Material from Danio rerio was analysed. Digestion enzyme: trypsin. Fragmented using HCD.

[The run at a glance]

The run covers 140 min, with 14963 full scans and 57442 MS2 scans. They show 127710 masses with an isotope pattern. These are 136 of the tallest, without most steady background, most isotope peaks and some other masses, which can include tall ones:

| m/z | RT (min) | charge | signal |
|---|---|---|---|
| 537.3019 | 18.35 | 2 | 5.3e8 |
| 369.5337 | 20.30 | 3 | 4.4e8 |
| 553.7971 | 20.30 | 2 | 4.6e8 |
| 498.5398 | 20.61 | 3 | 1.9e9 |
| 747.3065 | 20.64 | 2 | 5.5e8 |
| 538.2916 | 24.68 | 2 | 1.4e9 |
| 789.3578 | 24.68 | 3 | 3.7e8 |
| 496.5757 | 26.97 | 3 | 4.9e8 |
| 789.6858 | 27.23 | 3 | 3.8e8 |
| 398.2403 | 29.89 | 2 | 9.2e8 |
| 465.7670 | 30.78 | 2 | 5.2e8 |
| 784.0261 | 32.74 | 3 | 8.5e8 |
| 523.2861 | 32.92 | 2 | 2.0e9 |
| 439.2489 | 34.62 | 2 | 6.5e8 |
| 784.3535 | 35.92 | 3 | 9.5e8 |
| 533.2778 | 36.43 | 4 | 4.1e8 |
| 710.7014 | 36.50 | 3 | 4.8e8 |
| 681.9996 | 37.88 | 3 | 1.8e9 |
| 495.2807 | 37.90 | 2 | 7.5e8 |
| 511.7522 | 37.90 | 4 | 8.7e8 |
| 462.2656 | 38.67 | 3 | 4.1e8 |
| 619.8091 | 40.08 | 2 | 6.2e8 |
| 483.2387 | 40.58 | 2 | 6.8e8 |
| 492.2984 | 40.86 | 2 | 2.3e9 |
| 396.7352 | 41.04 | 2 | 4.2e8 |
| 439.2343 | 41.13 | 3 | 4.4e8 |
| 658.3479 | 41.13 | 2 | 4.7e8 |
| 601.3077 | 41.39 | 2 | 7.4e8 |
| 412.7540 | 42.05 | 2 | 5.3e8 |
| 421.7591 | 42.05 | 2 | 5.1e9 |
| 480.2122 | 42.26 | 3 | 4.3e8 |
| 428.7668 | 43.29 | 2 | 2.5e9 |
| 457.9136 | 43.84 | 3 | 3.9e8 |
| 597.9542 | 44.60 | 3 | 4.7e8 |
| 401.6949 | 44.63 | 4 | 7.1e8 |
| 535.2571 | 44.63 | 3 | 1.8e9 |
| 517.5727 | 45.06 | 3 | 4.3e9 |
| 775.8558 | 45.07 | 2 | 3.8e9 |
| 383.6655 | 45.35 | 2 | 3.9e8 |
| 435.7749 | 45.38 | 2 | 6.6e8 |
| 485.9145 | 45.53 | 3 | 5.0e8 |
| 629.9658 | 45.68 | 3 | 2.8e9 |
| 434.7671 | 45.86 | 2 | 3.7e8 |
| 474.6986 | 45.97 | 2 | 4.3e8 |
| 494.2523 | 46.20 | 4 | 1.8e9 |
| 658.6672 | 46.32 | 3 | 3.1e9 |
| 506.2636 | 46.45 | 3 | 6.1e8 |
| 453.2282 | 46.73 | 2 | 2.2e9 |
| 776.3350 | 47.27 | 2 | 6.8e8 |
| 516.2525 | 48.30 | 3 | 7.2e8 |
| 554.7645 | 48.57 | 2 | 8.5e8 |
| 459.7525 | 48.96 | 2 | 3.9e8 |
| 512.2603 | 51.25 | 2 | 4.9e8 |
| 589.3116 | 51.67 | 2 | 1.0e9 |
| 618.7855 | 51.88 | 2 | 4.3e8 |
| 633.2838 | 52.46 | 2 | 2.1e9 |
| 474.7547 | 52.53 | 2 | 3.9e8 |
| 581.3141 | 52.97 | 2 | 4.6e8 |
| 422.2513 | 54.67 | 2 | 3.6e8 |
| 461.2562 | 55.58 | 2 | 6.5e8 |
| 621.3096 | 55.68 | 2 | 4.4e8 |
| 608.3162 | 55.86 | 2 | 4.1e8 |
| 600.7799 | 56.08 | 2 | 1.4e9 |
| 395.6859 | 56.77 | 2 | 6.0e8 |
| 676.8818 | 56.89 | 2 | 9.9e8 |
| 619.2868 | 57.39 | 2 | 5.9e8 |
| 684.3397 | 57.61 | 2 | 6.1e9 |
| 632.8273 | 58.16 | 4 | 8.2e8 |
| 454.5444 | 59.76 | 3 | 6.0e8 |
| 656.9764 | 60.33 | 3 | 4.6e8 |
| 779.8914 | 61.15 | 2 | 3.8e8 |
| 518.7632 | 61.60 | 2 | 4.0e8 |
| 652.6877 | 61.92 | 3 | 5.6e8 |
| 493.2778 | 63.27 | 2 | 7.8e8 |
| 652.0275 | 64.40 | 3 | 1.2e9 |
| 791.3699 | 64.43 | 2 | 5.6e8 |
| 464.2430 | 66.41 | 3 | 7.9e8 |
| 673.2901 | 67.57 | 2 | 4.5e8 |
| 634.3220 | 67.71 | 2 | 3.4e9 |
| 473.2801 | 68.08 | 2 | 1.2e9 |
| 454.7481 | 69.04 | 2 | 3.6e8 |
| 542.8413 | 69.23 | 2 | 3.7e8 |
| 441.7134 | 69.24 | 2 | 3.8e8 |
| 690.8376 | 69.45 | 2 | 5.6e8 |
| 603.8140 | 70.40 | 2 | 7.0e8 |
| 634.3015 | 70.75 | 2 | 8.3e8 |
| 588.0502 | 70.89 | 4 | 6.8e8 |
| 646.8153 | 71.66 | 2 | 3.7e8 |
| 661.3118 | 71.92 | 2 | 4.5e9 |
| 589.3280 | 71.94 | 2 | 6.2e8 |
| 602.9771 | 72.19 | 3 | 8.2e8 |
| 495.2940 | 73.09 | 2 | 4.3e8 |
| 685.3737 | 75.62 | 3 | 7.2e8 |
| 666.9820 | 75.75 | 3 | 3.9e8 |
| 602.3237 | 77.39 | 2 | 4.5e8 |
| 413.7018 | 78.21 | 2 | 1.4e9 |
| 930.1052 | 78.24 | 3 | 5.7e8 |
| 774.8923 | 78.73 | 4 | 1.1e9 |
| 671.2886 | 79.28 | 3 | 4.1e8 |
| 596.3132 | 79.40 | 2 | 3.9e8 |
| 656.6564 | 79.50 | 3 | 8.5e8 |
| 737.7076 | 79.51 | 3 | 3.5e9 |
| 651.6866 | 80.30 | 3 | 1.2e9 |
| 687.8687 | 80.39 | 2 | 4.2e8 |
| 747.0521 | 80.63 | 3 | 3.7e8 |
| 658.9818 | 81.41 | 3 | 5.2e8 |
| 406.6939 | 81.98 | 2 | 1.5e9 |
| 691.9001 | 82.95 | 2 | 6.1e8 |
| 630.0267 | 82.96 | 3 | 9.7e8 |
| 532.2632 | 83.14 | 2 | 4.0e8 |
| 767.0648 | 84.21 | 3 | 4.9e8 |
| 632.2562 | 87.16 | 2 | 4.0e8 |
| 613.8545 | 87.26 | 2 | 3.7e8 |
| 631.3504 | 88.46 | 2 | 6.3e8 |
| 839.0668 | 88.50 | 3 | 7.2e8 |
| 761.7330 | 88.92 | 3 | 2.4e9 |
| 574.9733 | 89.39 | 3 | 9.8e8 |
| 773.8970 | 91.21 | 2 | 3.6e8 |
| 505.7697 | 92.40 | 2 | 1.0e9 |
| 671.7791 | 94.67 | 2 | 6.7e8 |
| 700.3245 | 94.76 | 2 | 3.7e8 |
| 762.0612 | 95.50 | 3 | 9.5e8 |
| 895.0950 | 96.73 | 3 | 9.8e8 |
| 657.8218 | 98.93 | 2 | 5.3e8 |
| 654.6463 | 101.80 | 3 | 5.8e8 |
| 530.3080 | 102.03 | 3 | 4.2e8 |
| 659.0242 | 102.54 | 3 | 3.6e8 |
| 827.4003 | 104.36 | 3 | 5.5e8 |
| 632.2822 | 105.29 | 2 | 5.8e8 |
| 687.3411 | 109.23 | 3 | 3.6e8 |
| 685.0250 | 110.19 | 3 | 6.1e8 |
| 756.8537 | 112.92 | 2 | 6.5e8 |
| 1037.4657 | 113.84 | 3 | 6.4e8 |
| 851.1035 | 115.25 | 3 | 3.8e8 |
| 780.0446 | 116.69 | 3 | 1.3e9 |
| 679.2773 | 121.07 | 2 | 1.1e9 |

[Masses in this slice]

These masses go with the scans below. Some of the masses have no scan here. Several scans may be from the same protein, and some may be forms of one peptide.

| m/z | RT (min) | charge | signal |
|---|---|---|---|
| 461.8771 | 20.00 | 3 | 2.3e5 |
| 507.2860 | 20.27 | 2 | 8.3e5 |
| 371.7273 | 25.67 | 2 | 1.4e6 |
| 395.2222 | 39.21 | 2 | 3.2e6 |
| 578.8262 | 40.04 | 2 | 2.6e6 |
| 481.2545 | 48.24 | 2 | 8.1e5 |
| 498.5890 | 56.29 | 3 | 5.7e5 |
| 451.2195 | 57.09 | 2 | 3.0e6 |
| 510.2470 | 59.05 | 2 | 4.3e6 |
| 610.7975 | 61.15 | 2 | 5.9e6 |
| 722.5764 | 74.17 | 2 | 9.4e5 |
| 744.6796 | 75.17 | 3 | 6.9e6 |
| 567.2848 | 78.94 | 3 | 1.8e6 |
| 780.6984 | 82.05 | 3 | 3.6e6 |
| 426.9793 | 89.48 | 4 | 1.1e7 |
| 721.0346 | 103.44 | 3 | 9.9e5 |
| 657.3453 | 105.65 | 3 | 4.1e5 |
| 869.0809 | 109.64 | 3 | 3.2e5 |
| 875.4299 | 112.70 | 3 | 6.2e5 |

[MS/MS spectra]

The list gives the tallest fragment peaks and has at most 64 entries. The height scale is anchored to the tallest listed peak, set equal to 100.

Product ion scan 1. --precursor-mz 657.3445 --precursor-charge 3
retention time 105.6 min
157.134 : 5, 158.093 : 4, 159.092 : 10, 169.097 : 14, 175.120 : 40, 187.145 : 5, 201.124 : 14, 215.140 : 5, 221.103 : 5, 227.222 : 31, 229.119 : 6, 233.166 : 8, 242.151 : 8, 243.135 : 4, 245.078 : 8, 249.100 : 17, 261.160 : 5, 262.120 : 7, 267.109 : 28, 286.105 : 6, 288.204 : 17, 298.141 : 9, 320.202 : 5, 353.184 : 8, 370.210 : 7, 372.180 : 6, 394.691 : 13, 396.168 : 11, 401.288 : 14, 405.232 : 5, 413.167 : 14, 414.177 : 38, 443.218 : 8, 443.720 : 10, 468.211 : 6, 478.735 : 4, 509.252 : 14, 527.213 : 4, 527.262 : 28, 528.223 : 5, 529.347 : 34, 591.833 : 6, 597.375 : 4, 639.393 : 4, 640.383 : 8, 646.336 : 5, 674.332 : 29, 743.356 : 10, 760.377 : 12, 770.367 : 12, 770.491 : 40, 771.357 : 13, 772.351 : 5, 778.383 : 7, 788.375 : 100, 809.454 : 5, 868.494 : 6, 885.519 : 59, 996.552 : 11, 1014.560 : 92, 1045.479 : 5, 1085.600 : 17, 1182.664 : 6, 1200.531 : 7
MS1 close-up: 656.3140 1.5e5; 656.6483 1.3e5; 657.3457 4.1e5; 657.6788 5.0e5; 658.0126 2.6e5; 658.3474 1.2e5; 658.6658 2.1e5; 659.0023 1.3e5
Annotated peaks: 158.093 is y_1-17 | 169.097 is int(PA) | 175.120 is y_1 | 201.124 is int(DL-28) | 229.119 is int(DL) | 233.166 is int(FL-28) | 242.151 is int(LQ) | 245.078 is int(ED) | 249.100 is b_2-18 | 261.160 is int(FL) | 262.120 is int(FN) | 267.109 is b_2 | 288.204 is y_2 | 298.141 is int(PAE) | 370.210 is int(LQQ) | 394.691 is b_6^2 | 396.168 is b_3-18 | 401.288 is y_3 | 413.167 is int(PAED) | 414.177 is b_3 | 443.218 is b_7^2 | 478.735 is b_8^2 | 509.252 is b_4-18 | 527.262 is b_4 | 529.347 is y_4 | 591.833 is y_10^2 | 640.383 is y_5-17 | 646.336 is a_5 | 674.332 is b_5 | 760.377 is a_6 | 770.367 is b_6-18 | 770.491 is y_6 | 788.375 is b_6 | 868.494 is y_7-17 | 885.519 is y_7 | 996.552 is y_8-18 | 1014.560 is y_8 | 1085.600 is y_9 | 1200.531 is b_10
Sequences that fit:
- EHFLFNPAEDLQQIIR | confident, 99%

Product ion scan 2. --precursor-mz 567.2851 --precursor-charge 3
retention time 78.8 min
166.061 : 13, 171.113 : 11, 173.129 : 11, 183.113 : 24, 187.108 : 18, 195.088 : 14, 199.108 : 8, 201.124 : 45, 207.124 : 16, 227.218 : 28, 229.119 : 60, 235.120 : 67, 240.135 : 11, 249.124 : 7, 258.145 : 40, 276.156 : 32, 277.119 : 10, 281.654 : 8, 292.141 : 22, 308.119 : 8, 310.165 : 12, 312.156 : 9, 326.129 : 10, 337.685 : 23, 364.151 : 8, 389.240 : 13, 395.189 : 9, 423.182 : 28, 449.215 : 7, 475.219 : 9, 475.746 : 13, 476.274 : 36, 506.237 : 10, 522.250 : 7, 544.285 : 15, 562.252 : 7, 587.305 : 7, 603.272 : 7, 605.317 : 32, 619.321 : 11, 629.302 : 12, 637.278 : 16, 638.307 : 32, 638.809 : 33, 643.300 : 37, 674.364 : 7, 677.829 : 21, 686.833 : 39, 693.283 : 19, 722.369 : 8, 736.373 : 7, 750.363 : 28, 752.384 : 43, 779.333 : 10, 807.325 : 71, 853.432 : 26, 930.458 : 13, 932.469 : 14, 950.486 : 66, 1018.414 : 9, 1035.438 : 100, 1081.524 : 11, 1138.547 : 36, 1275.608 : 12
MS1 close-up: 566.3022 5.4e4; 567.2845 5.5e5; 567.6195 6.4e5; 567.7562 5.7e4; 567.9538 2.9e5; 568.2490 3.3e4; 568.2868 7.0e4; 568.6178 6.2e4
Annotated peaks: 171.113 is int(PT-28) | 195.088 is int(HG) | 199.108 is int(PT) | 201.124 is a_2 | 207.124 is int(PH-28) | 229.119 is b_2 | 235.120 is int(PH) | 249.124 is int(TF) | 258.145 is y_2-18 | 276.156 is y_2 | 277.119 is int(FE) | 281.654 is b_5^2 | 292.141 is int(PHG) | 310.165 is b_6^2 | 312.156 is int(DVP) | 326.129 is int(HGM) | 364.151 is int(FES) | 389.240 is y_3 | 423.182 is int(PHGM) | 449.215 is int(DVPH) | 475.219 is int(PTFE) | 475.746 is y_8^2 | 476.274 is y_4 | 544.285 is b_5-18 | 562.252 is int(PTFES) | 587.305 is y_5-18 | 605.317 is y_5 | 619.321 is b_6 | 629.302 is y_11-18^2 | 638.307 is y_11^2 | 638.809 is y_11^2 iso1 | 677.829 is y_12-18^2 | 686.833 is y_12^2 | 722.369 is a_7 | 736.373 is y_13^2 | 750.363 is b_7 | 752.384 is y_6 | 853.432 is y_7 | 930.458 is b_9-18 | 932.469 is y_8-18 | 950.486 is y_8 | 1081.524 is y_9 | 1138.547 is y_10 | 1275.608 is y_11
Sequences that fit:
- LDVPHGMPTFESIEK | confident, 99%

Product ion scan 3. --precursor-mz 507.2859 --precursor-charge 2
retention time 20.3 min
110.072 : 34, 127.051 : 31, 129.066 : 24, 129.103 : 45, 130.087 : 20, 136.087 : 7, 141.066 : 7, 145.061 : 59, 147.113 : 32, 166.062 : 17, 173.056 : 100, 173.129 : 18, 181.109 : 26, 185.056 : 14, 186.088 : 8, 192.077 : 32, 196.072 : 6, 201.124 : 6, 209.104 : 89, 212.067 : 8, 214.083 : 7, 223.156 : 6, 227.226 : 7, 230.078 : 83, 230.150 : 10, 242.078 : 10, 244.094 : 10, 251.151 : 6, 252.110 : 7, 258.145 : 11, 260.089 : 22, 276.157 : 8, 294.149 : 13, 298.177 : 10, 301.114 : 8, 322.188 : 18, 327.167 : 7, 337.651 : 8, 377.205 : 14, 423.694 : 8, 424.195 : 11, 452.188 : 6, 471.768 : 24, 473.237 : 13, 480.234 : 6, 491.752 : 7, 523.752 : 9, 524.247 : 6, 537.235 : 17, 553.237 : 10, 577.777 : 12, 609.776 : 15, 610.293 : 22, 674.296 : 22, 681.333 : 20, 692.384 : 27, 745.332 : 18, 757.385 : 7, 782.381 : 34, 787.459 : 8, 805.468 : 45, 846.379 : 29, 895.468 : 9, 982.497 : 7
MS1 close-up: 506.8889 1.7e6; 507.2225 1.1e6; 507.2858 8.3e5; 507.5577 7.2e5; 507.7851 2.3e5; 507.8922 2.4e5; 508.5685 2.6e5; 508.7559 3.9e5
Annotated peaks: 110.072 is immonium H | 129.103 is y_1-18 | 130.087 is y_1-17 | 147.113 is y_1 | 181.109 is a_2 | 209.104 is b_2 | 258.145 is y_2-18 | 276.157 is y_2 | 322.188 is b_3 | 377.205 is y_3 | 471.768 is y_8^2 | 692.384 is y_6 | 787.459 is y_7-18 | 805.468 is y_7
Sequences that fit:
- AHLTTLTEK | confident, 99%
Apparently also in the isolation window: DGGAGDSLTAHNEM[+15.9949]K (3+, m/z 506.89): 173.056 is b_2 | 230.078 is b_3 | 294.149 is y_2 | 301.114 is b_4 | 537.235 is y_4 | 674.296 is y_5 | 745.332 is y_6 | 846.379 is y_7

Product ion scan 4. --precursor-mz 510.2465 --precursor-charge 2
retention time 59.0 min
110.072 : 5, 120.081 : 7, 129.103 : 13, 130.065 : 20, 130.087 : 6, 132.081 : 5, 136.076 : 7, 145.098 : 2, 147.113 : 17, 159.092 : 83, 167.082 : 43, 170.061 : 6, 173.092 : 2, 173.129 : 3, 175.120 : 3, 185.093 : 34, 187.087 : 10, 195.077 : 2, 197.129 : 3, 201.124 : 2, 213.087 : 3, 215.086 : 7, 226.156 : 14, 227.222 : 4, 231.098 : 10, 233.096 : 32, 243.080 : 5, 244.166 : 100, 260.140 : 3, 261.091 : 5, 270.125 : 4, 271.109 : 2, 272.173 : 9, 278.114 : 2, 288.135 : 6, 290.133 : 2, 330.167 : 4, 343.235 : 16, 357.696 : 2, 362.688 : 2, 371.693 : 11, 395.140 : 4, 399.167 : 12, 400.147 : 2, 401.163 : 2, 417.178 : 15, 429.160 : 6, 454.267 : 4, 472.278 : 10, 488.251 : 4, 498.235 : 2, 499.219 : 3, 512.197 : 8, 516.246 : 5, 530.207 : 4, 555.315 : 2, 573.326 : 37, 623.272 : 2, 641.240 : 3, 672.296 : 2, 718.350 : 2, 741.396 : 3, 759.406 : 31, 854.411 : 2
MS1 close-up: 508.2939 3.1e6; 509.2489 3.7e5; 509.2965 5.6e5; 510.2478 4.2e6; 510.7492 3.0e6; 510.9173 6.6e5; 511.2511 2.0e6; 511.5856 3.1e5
Annotated peaks: 129.103 is y_1-18 | 130.087 is y_1-17 | 147.113 is y_1 | 159.092 is immonium W | 197.129 is int(VP) | 213.087 is int(TE-18) | 226.156 is y_2-18 | 231.098 is int(TE) | 233.096 is a_2 | 243.080 is b_2-18 | 244.166 is y_2 | 260.140 is int(WT-28) | 261.091 is b_2 | 270.125 is int(WT-18) | 288.135 is int(WT) | 330.167 is int(TEV) | 343.235 is y_3 | 371.693 is y_6-17^2 | 399.167 is int(WTE-18) | 417.178 is int(WTE) | 429.160 is b_3-18 | 454.267 is y_4-18 | 472.278 is y_4 | 516.246 is int(WTEV) | 530.207 is b_4-18 | 555.315 is y_5-18 | 573.326 is y_5 | 741.396 is y_6-18 | 759.406 is y_6
Sequences that fit:
- EMWTEVPK | confident, 99%

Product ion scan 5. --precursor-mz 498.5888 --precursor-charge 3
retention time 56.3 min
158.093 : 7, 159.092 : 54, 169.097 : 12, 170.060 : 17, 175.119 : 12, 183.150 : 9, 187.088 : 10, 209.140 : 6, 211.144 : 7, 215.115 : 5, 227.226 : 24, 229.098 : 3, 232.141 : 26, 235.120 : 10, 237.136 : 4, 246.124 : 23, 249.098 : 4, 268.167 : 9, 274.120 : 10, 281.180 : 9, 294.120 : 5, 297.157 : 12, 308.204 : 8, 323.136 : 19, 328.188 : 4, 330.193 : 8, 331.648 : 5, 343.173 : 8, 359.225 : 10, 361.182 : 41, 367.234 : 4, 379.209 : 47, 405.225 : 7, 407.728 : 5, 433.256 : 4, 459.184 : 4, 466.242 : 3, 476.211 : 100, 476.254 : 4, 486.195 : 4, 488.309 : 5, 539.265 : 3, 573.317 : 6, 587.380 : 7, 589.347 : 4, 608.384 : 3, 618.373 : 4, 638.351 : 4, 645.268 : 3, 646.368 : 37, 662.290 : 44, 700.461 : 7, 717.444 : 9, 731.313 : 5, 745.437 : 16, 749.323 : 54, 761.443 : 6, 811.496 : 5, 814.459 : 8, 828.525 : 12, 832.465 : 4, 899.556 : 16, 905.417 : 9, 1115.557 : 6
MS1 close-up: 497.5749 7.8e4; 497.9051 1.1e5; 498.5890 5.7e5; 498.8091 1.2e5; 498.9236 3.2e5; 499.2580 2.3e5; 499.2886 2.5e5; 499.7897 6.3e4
Annotated peaks: 158.093 is y_1-17 | 159.092 is immonium W | 175.119 is y_1 | 183.150 is int(PL-28) | 211.144 is int(PL) | 215.115 is y_2-17 | 232.141 is y_2 | 235.120 is int(HP) | 246.124 is int(SW-28) | 268.167 is int(PLG) | 274.120 is int(SW) | 323.136 is y_5-17^2 | 331.648 is y_5^2 | 343.173 is y_3-18 | 361.182 is y_3 | 367.234 is int(PLGV) | 379.209 is b_3 | 405.225 is int(HPLG) | 459.184 is y_4-17 | 476.211 is y_4 | 589.347 is b_5 | 618.373 is a_6 | 645.268 is y_5-17 | 646.368 is b_6 | 662.290 is y_5 | 717.444 is a_7 | 731.313 is y_6-18 | 745.437 is b_7 | 749.323 is y_6 | 814.459 is b_8-18 | 832.465 is b_8 | 905.417 is y_8 | 1115.557 is y_10
Sequences that fit:
- LQHPLGVSWDEGR | confident, 99%

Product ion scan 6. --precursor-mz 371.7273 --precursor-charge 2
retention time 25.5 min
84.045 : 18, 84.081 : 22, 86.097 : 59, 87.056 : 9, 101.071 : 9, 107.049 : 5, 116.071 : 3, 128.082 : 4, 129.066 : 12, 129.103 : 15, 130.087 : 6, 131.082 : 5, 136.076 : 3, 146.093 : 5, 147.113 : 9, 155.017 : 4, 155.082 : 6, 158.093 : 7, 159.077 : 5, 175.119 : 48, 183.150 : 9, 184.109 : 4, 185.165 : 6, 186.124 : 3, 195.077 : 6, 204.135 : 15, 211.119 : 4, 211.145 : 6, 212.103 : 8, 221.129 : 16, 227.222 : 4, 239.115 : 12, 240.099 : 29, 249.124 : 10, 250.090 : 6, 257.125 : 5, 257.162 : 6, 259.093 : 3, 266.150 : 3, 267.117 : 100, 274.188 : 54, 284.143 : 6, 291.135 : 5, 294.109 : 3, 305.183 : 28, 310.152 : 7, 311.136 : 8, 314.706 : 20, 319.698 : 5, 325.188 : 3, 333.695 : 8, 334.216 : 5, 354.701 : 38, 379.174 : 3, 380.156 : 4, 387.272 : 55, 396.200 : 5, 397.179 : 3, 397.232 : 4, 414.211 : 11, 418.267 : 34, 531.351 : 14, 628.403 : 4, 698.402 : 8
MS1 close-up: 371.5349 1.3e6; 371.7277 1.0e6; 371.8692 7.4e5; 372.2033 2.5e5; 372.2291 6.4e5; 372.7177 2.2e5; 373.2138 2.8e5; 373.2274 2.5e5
Annotated peaks: 84.081 is immonium K-17 | 86.097 is immonium L/I | 87.056 is a_1 | 129.103 is y_1-18 | 130.087 is y_1-17 | 147.113 is y_1 | 184.109 is a_2 | 186.124 is y_2-18 | 195.077 is b_2-17 | 204.135 is y_2 | 212.103 is b_2 | 305.183 is y_3 | 314.706 is y_6^2 | 325.188 is b_3 | 418.267 is y_4 | 531.351 is y_5 | 628.403 is y_6
Sequences that fit:
- NPLITGK | confident, 99%

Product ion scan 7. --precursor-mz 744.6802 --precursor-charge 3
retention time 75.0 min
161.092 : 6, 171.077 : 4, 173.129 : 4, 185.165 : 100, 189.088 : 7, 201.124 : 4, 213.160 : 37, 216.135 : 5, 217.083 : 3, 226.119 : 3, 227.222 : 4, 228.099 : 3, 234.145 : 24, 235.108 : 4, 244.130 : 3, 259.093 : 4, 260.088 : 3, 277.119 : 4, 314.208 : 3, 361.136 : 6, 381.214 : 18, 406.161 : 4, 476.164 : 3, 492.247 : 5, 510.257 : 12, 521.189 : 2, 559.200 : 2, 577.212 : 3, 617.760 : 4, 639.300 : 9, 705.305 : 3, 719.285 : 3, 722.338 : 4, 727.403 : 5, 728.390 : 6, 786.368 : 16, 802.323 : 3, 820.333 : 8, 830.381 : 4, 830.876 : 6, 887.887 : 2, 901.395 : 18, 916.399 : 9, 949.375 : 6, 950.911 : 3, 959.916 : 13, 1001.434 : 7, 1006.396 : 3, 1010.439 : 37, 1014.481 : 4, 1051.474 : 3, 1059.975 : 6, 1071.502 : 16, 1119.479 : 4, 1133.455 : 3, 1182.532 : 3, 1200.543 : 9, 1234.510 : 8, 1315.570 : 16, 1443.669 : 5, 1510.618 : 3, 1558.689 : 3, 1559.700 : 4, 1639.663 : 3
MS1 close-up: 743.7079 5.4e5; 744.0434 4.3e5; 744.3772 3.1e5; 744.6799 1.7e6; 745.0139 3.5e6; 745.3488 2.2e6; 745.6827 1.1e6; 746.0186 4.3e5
Annotated peaks: 161.092 is int(TS-28) | 171.077 is int(TS-18) | 173.129 is int(VT-28) | 185.165 is a_2 | 189.088 is int(TS) | 201.124 is int(VT) | 213.160 is b_2 | 216.135 is y_2-18 | 217.083 is int(DT) | 234.145 is y_2 | 235.108 is int(FS) | 244.130 is int(DK) | 259.093 is int(EE) | 260.088 is int(SGD) | 277.119 is int(FE) | 314.208 is b_3 | 361.136 is int(TSGD) | 381.214 is y_3 | 406.161 is int(FEE) | 492.247 is y_4-18 | 510.257 is y_4 | 521.189 is int(DFEE) | 639.300 is y_5 | 722.338 is y_12^2 | 786.368 is y_6 | 830.381 is y_14^2 | 830.876 is y_14^2 iso1 | 887.887 is y_15^2 | 901.395 is y_7 | 916.399 is y_16^2 | 950.911 is y_17-18^2 | 959.916 is y_17^2 | 1001.434 is y_18-18^2 | 1010.439 is y_18^2 | 1014.481 is y_8 | 1059.975 is y_19^2 | 1071.502 is y_9 | 1182.532 is y_10-18 | 1200.543 is y_10 | 1315.570 is y_11 | 1443.669 is y_12 | 1558.689 is y_13 | 1559.700 is y_13 iso1
Sequences that fit:
- IVTSGDTDKDEGLDFEEFSK | confident, 99%

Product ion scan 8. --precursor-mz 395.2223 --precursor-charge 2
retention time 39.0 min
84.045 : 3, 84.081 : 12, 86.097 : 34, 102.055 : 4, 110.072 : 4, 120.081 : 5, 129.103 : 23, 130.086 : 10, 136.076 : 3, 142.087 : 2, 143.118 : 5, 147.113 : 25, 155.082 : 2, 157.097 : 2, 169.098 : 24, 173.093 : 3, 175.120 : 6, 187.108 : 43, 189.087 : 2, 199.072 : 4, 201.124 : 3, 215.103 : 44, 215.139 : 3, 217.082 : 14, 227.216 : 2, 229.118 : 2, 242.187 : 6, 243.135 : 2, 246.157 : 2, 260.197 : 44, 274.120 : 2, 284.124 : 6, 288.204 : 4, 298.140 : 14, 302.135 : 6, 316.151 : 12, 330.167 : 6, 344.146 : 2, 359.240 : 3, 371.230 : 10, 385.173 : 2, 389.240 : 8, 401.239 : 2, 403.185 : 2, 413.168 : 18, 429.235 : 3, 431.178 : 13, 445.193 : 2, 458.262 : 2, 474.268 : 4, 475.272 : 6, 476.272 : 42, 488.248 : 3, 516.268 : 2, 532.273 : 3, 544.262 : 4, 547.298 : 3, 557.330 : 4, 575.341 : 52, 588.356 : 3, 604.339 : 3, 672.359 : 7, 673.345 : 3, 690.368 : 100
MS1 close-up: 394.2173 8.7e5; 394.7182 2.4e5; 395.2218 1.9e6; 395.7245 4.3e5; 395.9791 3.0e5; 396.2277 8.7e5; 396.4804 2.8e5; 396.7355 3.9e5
Annotated peaks: 84.045 is immonium E-18 | 84.081 is immonium K-17 | 86.097 is immonium L/I | 102.055 is immonium E | 129.103 is y_1-18 | 130.086 is y_1-17 | 147.113 is y_1 | 187.108 is a_2 | 189.087 is int(SE-28) | 199.072 is int(SE-18) | 215.103 is b_2 | 215.139 is int(EL-28) | 217.082 is int(SE) | 242.187 is y_2-18 | 243.135 is int(EL) | 260.197 is y_2 | 284.124 is int(DVS-18) | 298.140 is int(VSE-18) | 302.135 is int(DVS) | 316.151 is int(VSE) | 330.167 is int(SEL) | 371.230 is y_3-18 | 389.240 is y_3 | 429.235 is int(VSEL) | 431.178 is int(DVSE) | 458.262 is y_4-18 | 476.272 is y_4 | 557.330 is y_5-18 | 575.341 is y_5 | 672.359 is y_6-18 | 673.345 is y_6-17 | 690.368 is y_6
Sequences that fit:
- VDVSELK | confident, 98%

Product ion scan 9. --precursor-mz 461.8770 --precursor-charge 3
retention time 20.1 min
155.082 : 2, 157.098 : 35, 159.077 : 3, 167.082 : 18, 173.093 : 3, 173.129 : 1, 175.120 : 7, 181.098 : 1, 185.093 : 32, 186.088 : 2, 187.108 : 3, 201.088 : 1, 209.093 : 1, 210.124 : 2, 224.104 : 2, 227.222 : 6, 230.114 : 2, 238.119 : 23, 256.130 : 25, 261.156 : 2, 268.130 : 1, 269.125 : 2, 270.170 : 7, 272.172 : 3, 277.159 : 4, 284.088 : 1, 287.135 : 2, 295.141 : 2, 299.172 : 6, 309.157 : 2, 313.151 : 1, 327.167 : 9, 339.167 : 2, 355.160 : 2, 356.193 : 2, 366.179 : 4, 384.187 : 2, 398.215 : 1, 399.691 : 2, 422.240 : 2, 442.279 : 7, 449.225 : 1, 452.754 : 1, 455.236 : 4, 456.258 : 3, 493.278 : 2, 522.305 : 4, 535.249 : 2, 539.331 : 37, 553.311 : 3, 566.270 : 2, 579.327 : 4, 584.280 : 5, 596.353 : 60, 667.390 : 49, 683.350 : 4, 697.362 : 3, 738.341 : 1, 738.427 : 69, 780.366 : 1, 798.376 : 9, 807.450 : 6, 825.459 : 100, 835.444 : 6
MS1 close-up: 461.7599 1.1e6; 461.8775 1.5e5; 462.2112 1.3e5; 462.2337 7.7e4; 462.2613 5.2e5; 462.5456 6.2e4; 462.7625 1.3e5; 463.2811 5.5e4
Annotated peaks: 186.088 is b_3 | 187.108 is y_2-17 | 261.156 is y_3 | 398.215 is y_4 | 399.691 is y_8^2 | 449.225 is y_9^2 | 455.236 is y_5 | 535.249 is y_11^2 | 566.270 is y_6-18 | 584.280 is y_6 | 683.350 is y_7 | 780.366 is y_8-18 | 798.376 is y_8
Sequences that fit:
- GGAEGDVDVEGHGGK | probable, 90%

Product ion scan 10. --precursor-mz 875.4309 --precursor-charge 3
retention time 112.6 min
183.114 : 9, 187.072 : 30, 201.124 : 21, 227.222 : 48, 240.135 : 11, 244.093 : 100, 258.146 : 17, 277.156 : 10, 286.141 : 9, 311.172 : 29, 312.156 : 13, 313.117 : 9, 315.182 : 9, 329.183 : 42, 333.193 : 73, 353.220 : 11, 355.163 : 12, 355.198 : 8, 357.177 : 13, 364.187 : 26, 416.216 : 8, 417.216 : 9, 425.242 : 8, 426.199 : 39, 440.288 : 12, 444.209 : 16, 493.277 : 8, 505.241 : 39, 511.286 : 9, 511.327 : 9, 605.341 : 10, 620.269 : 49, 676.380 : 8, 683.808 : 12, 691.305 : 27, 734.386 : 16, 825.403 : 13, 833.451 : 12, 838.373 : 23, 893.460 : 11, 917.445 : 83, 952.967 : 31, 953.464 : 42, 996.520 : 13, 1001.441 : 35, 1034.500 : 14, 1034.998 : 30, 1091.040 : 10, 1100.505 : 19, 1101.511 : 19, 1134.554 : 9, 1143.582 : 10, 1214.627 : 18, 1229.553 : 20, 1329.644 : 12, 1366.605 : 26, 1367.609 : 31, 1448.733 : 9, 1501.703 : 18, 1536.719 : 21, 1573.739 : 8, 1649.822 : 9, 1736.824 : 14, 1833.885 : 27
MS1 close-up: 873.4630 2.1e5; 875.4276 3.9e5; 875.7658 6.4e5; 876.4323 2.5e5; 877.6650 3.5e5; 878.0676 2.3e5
Annotated peaks: no assignments
Sequences that fit: not identified

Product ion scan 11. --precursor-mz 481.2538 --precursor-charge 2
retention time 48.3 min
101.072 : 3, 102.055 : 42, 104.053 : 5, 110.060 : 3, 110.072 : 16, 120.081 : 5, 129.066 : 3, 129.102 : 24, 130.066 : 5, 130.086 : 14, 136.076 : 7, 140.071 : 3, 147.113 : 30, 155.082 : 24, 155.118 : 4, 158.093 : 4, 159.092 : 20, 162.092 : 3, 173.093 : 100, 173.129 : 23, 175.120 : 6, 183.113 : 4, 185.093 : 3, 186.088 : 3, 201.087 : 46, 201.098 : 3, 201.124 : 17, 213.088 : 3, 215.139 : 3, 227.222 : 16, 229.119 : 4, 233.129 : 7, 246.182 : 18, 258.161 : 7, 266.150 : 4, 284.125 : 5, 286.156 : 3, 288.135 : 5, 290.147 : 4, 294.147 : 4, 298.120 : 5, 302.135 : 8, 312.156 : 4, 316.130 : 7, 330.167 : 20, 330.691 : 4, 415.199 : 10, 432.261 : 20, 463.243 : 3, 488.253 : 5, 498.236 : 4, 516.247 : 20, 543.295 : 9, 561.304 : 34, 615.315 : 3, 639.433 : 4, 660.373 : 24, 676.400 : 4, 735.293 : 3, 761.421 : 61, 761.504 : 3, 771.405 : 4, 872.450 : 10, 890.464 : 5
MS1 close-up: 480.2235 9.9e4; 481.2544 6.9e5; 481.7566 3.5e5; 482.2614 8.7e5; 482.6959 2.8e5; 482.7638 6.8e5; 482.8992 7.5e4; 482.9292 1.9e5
Annotated peaks: 102.055 is immonium E | 129.102 is y_1-18 | 130.086 is y_1-17 | 147.113 is y_1 | 159.092 is immonium W | 173.093 is a_2 | 173.129 is int(TV-28) | 183.113 is int(TV-18) | 201.087 is b_2 | 201.124 is int(TV) | 229.119 is int(VE) | 246.182 is y_2 | 258.161 is int(WV-28) | 284.125 is b_3-18 | 286.156 is int(WV) | 288.135 is int(EW-28) | 298.120 is int(EW-18) | 302.135 is b_3 | 312.156 is int(ETV-18) | 316.130 is int(EW) | 330.167 is int(ETV) | 330.691 is y_5^2 | 415.199 is int(VEW) | 432.261 is y_3 | 516.247 is int(TVEW) | 543.295 is y_4-18 | 561.304 is y_4 | 660.373 is y_5 | 761.421 is y_6 | 872.450 is y_7-18 | 890.464 is y_7
Sequences that fit:
- AETVEWVK | confident, 99%

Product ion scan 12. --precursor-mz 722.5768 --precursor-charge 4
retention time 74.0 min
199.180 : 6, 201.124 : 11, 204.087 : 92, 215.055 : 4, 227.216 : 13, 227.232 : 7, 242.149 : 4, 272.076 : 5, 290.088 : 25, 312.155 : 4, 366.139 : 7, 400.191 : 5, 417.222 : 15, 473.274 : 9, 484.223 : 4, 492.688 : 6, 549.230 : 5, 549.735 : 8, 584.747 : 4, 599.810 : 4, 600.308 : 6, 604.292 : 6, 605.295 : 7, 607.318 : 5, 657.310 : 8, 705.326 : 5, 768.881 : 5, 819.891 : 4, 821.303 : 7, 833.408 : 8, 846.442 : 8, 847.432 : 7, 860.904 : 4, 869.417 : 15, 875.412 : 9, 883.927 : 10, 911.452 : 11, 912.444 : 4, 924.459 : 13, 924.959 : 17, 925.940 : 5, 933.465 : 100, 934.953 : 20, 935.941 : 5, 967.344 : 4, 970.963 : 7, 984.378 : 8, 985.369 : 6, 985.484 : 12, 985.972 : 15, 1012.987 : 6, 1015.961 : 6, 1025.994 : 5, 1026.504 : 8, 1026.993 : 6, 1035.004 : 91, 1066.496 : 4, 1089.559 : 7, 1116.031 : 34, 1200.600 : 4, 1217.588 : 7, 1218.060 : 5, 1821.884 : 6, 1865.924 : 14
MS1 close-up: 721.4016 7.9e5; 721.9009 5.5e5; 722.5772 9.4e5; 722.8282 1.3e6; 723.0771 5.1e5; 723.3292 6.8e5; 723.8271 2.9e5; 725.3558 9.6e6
Annotated peaks: no assignments
Sequences that fit: no peptide assigned

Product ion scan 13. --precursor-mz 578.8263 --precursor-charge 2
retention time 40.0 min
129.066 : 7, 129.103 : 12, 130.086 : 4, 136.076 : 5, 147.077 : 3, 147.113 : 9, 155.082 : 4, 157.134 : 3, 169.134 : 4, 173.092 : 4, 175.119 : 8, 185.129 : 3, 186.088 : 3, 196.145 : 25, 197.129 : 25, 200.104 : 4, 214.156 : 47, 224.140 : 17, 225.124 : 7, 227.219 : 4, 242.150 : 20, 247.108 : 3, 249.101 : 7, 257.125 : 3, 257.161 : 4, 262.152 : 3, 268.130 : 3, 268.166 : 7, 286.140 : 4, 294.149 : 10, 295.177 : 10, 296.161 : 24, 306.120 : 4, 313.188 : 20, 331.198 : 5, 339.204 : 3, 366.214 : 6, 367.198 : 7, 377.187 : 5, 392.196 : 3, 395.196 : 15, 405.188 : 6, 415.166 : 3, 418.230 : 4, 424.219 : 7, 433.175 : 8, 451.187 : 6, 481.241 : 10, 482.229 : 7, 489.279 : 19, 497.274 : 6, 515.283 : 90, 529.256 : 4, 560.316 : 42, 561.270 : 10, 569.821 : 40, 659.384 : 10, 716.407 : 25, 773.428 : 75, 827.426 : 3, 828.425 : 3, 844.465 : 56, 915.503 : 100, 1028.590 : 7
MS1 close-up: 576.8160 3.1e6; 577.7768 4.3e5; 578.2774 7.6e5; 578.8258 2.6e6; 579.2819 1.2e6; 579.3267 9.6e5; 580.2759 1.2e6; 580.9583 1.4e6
Annotated peaks: 129.066 is int(AG) | 157.134 is int(LA-28) | 175.119 is y_1 | 185.129 is int(LA) | 186.088 is int(AGG) | 200.104 is int(AAG) | 214.156 is a_2 | 224.140 is b_2-18 | 225.124 is b_2-17 | 242.150 is b_2 | 257.125 is int(AAGG) | 262.152 is y_2 | 295.177 is b_3-18 | 296.161 is b_3-17 | 313.188 is b_3 | 366.214 is b_4-18 | 367.198 is b_4-17 | 424.219 is b_5-17 | 481.241 is b_6-17 | 489.279 is y_5 | 560.316 is y_6 | 569.821 is p-18^2 | 659.384 is y_7 | 716.407 is y_8 | 773.428 is y_9 | 844.465 is y_10 | 915.503 is y_11 | 1028.590 is y_12
Sequences that fit:
- QLAAGGVAGAVSR | confident, 99%

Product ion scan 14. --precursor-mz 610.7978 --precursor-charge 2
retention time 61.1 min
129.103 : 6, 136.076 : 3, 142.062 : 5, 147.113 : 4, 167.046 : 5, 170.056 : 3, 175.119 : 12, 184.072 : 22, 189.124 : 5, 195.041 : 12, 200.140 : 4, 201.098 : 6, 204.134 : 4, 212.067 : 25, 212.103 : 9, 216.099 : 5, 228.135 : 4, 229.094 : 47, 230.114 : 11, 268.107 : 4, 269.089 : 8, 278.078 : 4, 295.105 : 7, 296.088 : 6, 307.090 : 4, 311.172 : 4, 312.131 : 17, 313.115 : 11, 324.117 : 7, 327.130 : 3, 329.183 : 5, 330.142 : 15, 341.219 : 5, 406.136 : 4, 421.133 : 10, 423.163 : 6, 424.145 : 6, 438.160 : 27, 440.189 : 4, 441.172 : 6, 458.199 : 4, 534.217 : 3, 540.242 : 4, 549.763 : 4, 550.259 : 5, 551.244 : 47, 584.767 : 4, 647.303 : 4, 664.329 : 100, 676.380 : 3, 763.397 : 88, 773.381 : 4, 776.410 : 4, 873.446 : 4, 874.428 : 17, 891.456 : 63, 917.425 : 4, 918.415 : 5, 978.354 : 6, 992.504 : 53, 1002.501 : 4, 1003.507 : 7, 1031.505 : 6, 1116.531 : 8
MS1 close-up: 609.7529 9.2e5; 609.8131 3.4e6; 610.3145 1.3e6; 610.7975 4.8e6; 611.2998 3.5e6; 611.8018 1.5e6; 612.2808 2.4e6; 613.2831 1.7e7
Annotated peaks: 175.119 is y_1 | 200.140 is int(QV-28) | 201.098 is a_2 | 212.067 is b_2-17 | 212.103 is int(TQ-18) | 216.099 is int(NT) | 228.135 is int(QV) | 229.094 is b_2 | 230.114 is int(TQ) | 307.090 is y_2-17 | 311.172 is int(TQV-18) | 312.131 is b_3-18 | 313.115 is b_3-17 | 324.117 is y_2 | 329.183 is int(TQV) | 330.142 is b_3 | 341.219 is int(QVL) | 421.133 is y_3-17 | 438.160 is y_3 | 440.189 is b_4-18 | 441.172 is b_4-17 | 458.199 is b_4 | 534.217 is y_4-17 | 540.242 is b_5-17 | 551.244 is y_4 | 647.303 is y_5-17 | 664.329 is y_5 | 763.397 is y_6 | 874.428 is y_7-17 | 891.456 is y_7 | 992.504 is y_8
Sequences that fit:
- NNTQVLINC[+45.9877]R | probable, 90%

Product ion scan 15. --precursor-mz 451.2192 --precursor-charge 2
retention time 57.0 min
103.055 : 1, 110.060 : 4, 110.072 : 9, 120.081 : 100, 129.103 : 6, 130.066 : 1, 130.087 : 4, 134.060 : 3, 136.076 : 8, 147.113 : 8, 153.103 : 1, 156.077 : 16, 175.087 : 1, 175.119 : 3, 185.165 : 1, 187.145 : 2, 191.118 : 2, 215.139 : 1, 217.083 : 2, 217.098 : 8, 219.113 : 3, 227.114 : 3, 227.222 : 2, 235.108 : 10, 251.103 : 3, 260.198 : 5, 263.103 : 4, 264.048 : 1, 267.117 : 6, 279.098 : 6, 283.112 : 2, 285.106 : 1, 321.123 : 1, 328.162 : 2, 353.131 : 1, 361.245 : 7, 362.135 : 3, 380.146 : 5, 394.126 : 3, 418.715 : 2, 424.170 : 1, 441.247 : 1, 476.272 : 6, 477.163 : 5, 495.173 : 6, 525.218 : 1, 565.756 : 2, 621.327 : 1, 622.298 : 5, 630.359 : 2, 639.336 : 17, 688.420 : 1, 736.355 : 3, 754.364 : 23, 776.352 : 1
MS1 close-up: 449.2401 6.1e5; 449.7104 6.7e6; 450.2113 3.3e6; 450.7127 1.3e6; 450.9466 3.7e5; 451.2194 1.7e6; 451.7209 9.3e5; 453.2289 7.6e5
Annotated peaks: 120.081 is immonium F | 129.103 is y_1-18 | 130.087 is y_1-17 | 136.076 is immonium Y | 147.113 is y_1 | 187.145 is int(TL-28) | 215.139 is int(TL) | 217.083 is int(DT) | 235.108 is a_2 | 251.103 is int(DY-28) | 260.198 is y_2 | 263.103 is b_2 | 279.098 is int(DY) | 361.245 is y_3 | 362.135 is int(YDT-18) | 380.146 is int(YDT) | 394.126 is int(DYD) | 476.272 is y_4 | 495.173 is int(DYDT) | 621.327 is y_5-18 | 639.336 is y_5 | 736.355 is y_6-18 | 754.364 is y_6
Sequences that fit:
- FDYDTLK | confident, 99%

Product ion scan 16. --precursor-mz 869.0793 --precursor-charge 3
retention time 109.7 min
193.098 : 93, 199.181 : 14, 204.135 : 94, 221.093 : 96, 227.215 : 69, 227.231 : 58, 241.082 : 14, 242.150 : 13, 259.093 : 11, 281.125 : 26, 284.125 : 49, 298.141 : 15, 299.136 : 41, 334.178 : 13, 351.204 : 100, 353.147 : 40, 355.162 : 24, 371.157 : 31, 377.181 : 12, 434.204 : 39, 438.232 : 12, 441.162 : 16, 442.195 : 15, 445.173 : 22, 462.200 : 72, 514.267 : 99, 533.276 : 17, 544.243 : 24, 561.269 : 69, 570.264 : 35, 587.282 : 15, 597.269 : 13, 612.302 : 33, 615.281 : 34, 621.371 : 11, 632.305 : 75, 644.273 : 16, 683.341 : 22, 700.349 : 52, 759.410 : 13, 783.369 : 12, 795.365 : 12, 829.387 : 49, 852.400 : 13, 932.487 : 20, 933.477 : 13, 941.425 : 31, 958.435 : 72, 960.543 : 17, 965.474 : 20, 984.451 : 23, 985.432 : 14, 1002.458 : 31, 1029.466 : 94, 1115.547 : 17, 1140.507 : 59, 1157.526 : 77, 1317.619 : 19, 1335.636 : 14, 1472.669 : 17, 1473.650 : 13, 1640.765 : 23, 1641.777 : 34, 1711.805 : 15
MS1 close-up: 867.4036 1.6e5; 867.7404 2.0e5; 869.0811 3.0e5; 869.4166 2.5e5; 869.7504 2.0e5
Annotated peaks: 193.098 is a_2 | 204.135 is y_2 | 221.093 is b_2 | 241.082 is int(EE-18) | 242.150 is int(IQ) | 259.093 is int(EE) | 281.125 is int(PSN-18) | 284.125 is int(PAD) | 299.136 is int(PSN) | 334.178 is b_3 | 351.204 is y_3 | 355.162 is int(APAD) | 371.157 is int(PADS) | 377.181 is int(NYV) | 445.173 is int(EEW) | 462.200 is int(PSNY) | 514.267 is y_4 | 561.269 is int(PSNYV) | 570.264 is y_9-18^2 | 612.302 is int(PADSIQ) | 615.281 is b_6-17 | 632.305 is b_6 | 700.349 is y_5 | 795.365 is b_7 | 829.387 is y_6 | 958.435 is y_7 | 965.474 is b_9 | 1029.466 is y_8 | 1115.547 is b_11-18 | 1140.507 is y_9-17 | 1157.526 is y_9 | 1317.619 is b_13-18 | 1335.636 is b_13 | 1472.669 is y_12 | 1640.765 is y_14 | 1641.777 is y_14 iso1 | 1711.805 is y_15
Sequences that fit:
- GYIPSNYVAPADSIQAEEWYFGK | confident, 99%

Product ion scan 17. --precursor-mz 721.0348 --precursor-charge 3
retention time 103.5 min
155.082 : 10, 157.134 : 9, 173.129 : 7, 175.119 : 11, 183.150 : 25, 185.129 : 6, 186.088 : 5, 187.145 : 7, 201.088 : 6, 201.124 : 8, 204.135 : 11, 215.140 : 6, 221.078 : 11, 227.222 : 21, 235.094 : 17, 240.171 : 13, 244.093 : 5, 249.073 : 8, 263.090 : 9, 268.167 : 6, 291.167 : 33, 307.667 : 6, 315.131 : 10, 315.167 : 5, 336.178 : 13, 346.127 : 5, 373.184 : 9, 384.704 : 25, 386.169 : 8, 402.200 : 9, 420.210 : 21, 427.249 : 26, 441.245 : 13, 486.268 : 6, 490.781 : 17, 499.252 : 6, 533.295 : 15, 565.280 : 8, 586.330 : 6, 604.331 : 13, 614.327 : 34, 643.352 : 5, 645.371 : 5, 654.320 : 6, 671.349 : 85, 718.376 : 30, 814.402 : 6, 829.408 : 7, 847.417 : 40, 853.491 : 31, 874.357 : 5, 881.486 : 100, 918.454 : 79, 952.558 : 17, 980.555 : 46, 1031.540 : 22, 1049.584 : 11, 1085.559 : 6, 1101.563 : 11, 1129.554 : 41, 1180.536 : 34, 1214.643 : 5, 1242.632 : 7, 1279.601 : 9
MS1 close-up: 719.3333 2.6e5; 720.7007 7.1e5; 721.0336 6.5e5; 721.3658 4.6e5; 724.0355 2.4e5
Annotated peaks: 155.082 is int(GP) | 157.134 is int(IA-28) | 185.129 is int(IA) | 186.088 is int(QG) | 201.088 is int(AE) | 204.135 is y_2 | 221.078 is int(VC[+45.9877]-28) | 235.094 is int(C[+45.9877]I-28) | 244.093 is int(EN) | 249.073 is int(VC[+45.9877]) | 263.090 is int(C[+45.9877]I) | 268.167 is int(GPI) | 291.167 is y_3 | 307.667 is b_5^2 | 315.131 is int(AEN) | 336.178 is b_6^2 | 373.184 is b_3 | 384.704 is b_7^2 | 386.169 is int(AENA) | 402.200 is y_4-18 | 420.210 is y_4 | 441.245 is b_8^2 | 486.268 is b_4 | 490.781 is b_9^2 | 533.295 is y_5 | 565.280 is b_10^2 | 586.330 is a_5 | 604.331 is y_6 | 614.327 is b_5 | 643.352 is a_6 | 654.320 is b_6-17 | 671.349 is b_6 | 718.376 is y_7 | 814.402 is b_15^2 | 829.408 is y_8-18 | 847.417 is y_8 | 853.491 is a_8 | 881.486 is b_8 | 918.454 is y_9 | 952.558 is a_9 | 980.555 is b_9 | 1031.540 is y_10 | 1101.563 is a_10 | 1129.554 is b_10 | 1180.536 is y_11 | 1214.643 is a_11 | 1242.632 is b_11 | 1279.601 is y_12
Sequences that fit:
- RTDLQGPIVC[+45.9877]IAENALESGK at M+1 | probable, 90%

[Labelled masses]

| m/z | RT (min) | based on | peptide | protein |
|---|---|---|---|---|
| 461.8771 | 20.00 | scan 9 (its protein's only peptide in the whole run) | GGAEGDVDVEGHGGK | prx (rests on one peptide) |
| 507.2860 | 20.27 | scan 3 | AHLTTLTEK | plgrkt |
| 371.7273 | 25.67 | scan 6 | NPLITGK | snrpd2 |
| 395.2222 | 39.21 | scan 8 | VDVSELK | slc25a24 |
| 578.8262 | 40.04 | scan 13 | QLAAGGVAGAVSR | slc25a24 |
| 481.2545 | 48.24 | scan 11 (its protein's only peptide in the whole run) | AETVEWVK | si:ch211-264f5.6 (rests on one peptide) |
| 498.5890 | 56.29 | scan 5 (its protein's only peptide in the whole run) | LQHPLGVSWDEGR | nhlrc2 (rests on one peptide) |
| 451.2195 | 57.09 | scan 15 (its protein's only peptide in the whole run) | FDYDTLK | zgc:101851 (rests on one peptide) |
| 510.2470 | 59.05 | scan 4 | EMWTEVPK | snrpd2 |
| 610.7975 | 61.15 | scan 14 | NNTQVLINC[+45.9877]R | snrpd2 |
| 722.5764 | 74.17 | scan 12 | not assigned | - |
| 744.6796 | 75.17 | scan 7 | IVTSGDTDKDEGLDFEEFSK | slc25a24 |
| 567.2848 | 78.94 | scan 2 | LDVPHGMPTFESIEK | plgrkt |
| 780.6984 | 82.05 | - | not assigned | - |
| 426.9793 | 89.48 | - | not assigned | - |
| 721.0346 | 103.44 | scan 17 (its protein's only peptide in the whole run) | RTDLQGPIVC[+45.9877]IAENALESGK at M+1 | si:ch211-264f5.6 (rests on one peptide) |
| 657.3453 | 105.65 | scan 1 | EHFLFNPAEDLQQIIR | slc25a24 |
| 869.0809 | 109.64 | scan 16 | GYIPSNYVAPADSIQAEEWYFGK | yes1 |
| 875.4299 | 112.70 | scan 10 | not assigned | - |

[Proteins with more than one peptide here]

- Scans 1, 7, 8 and 13: 4 peptides of Mitochondrial adenyl nucleotide antiporter SLC25A24 (slc25a24, Q66L49). These scans cover residues 40-46, 64-83, 150-165 and 198-210 of its 477 residues.
- Scans 2 and 3: 2 peptides of Plasminogen receptor (KT) (plgrkt, Q499A2). These scans cover residues 121-135 and 141-149 of its 149 residues.
- Scans 4, 6 and 14: 3 peptides of Small nuclear ribonucleoprotein Sm D2 (snrpd2, Q567V5). These scans cover residues 38-47, 72-79 and 112-118 of its 118 residues.
- Scans 11 and 17: 2 peptides of Carcinoembryonic antigen-related cell adhesion molecule 5 (si:ch211-264f5.6, E9QJI4). These scans cover residues 195-214 and 349-356 of its 540 residues.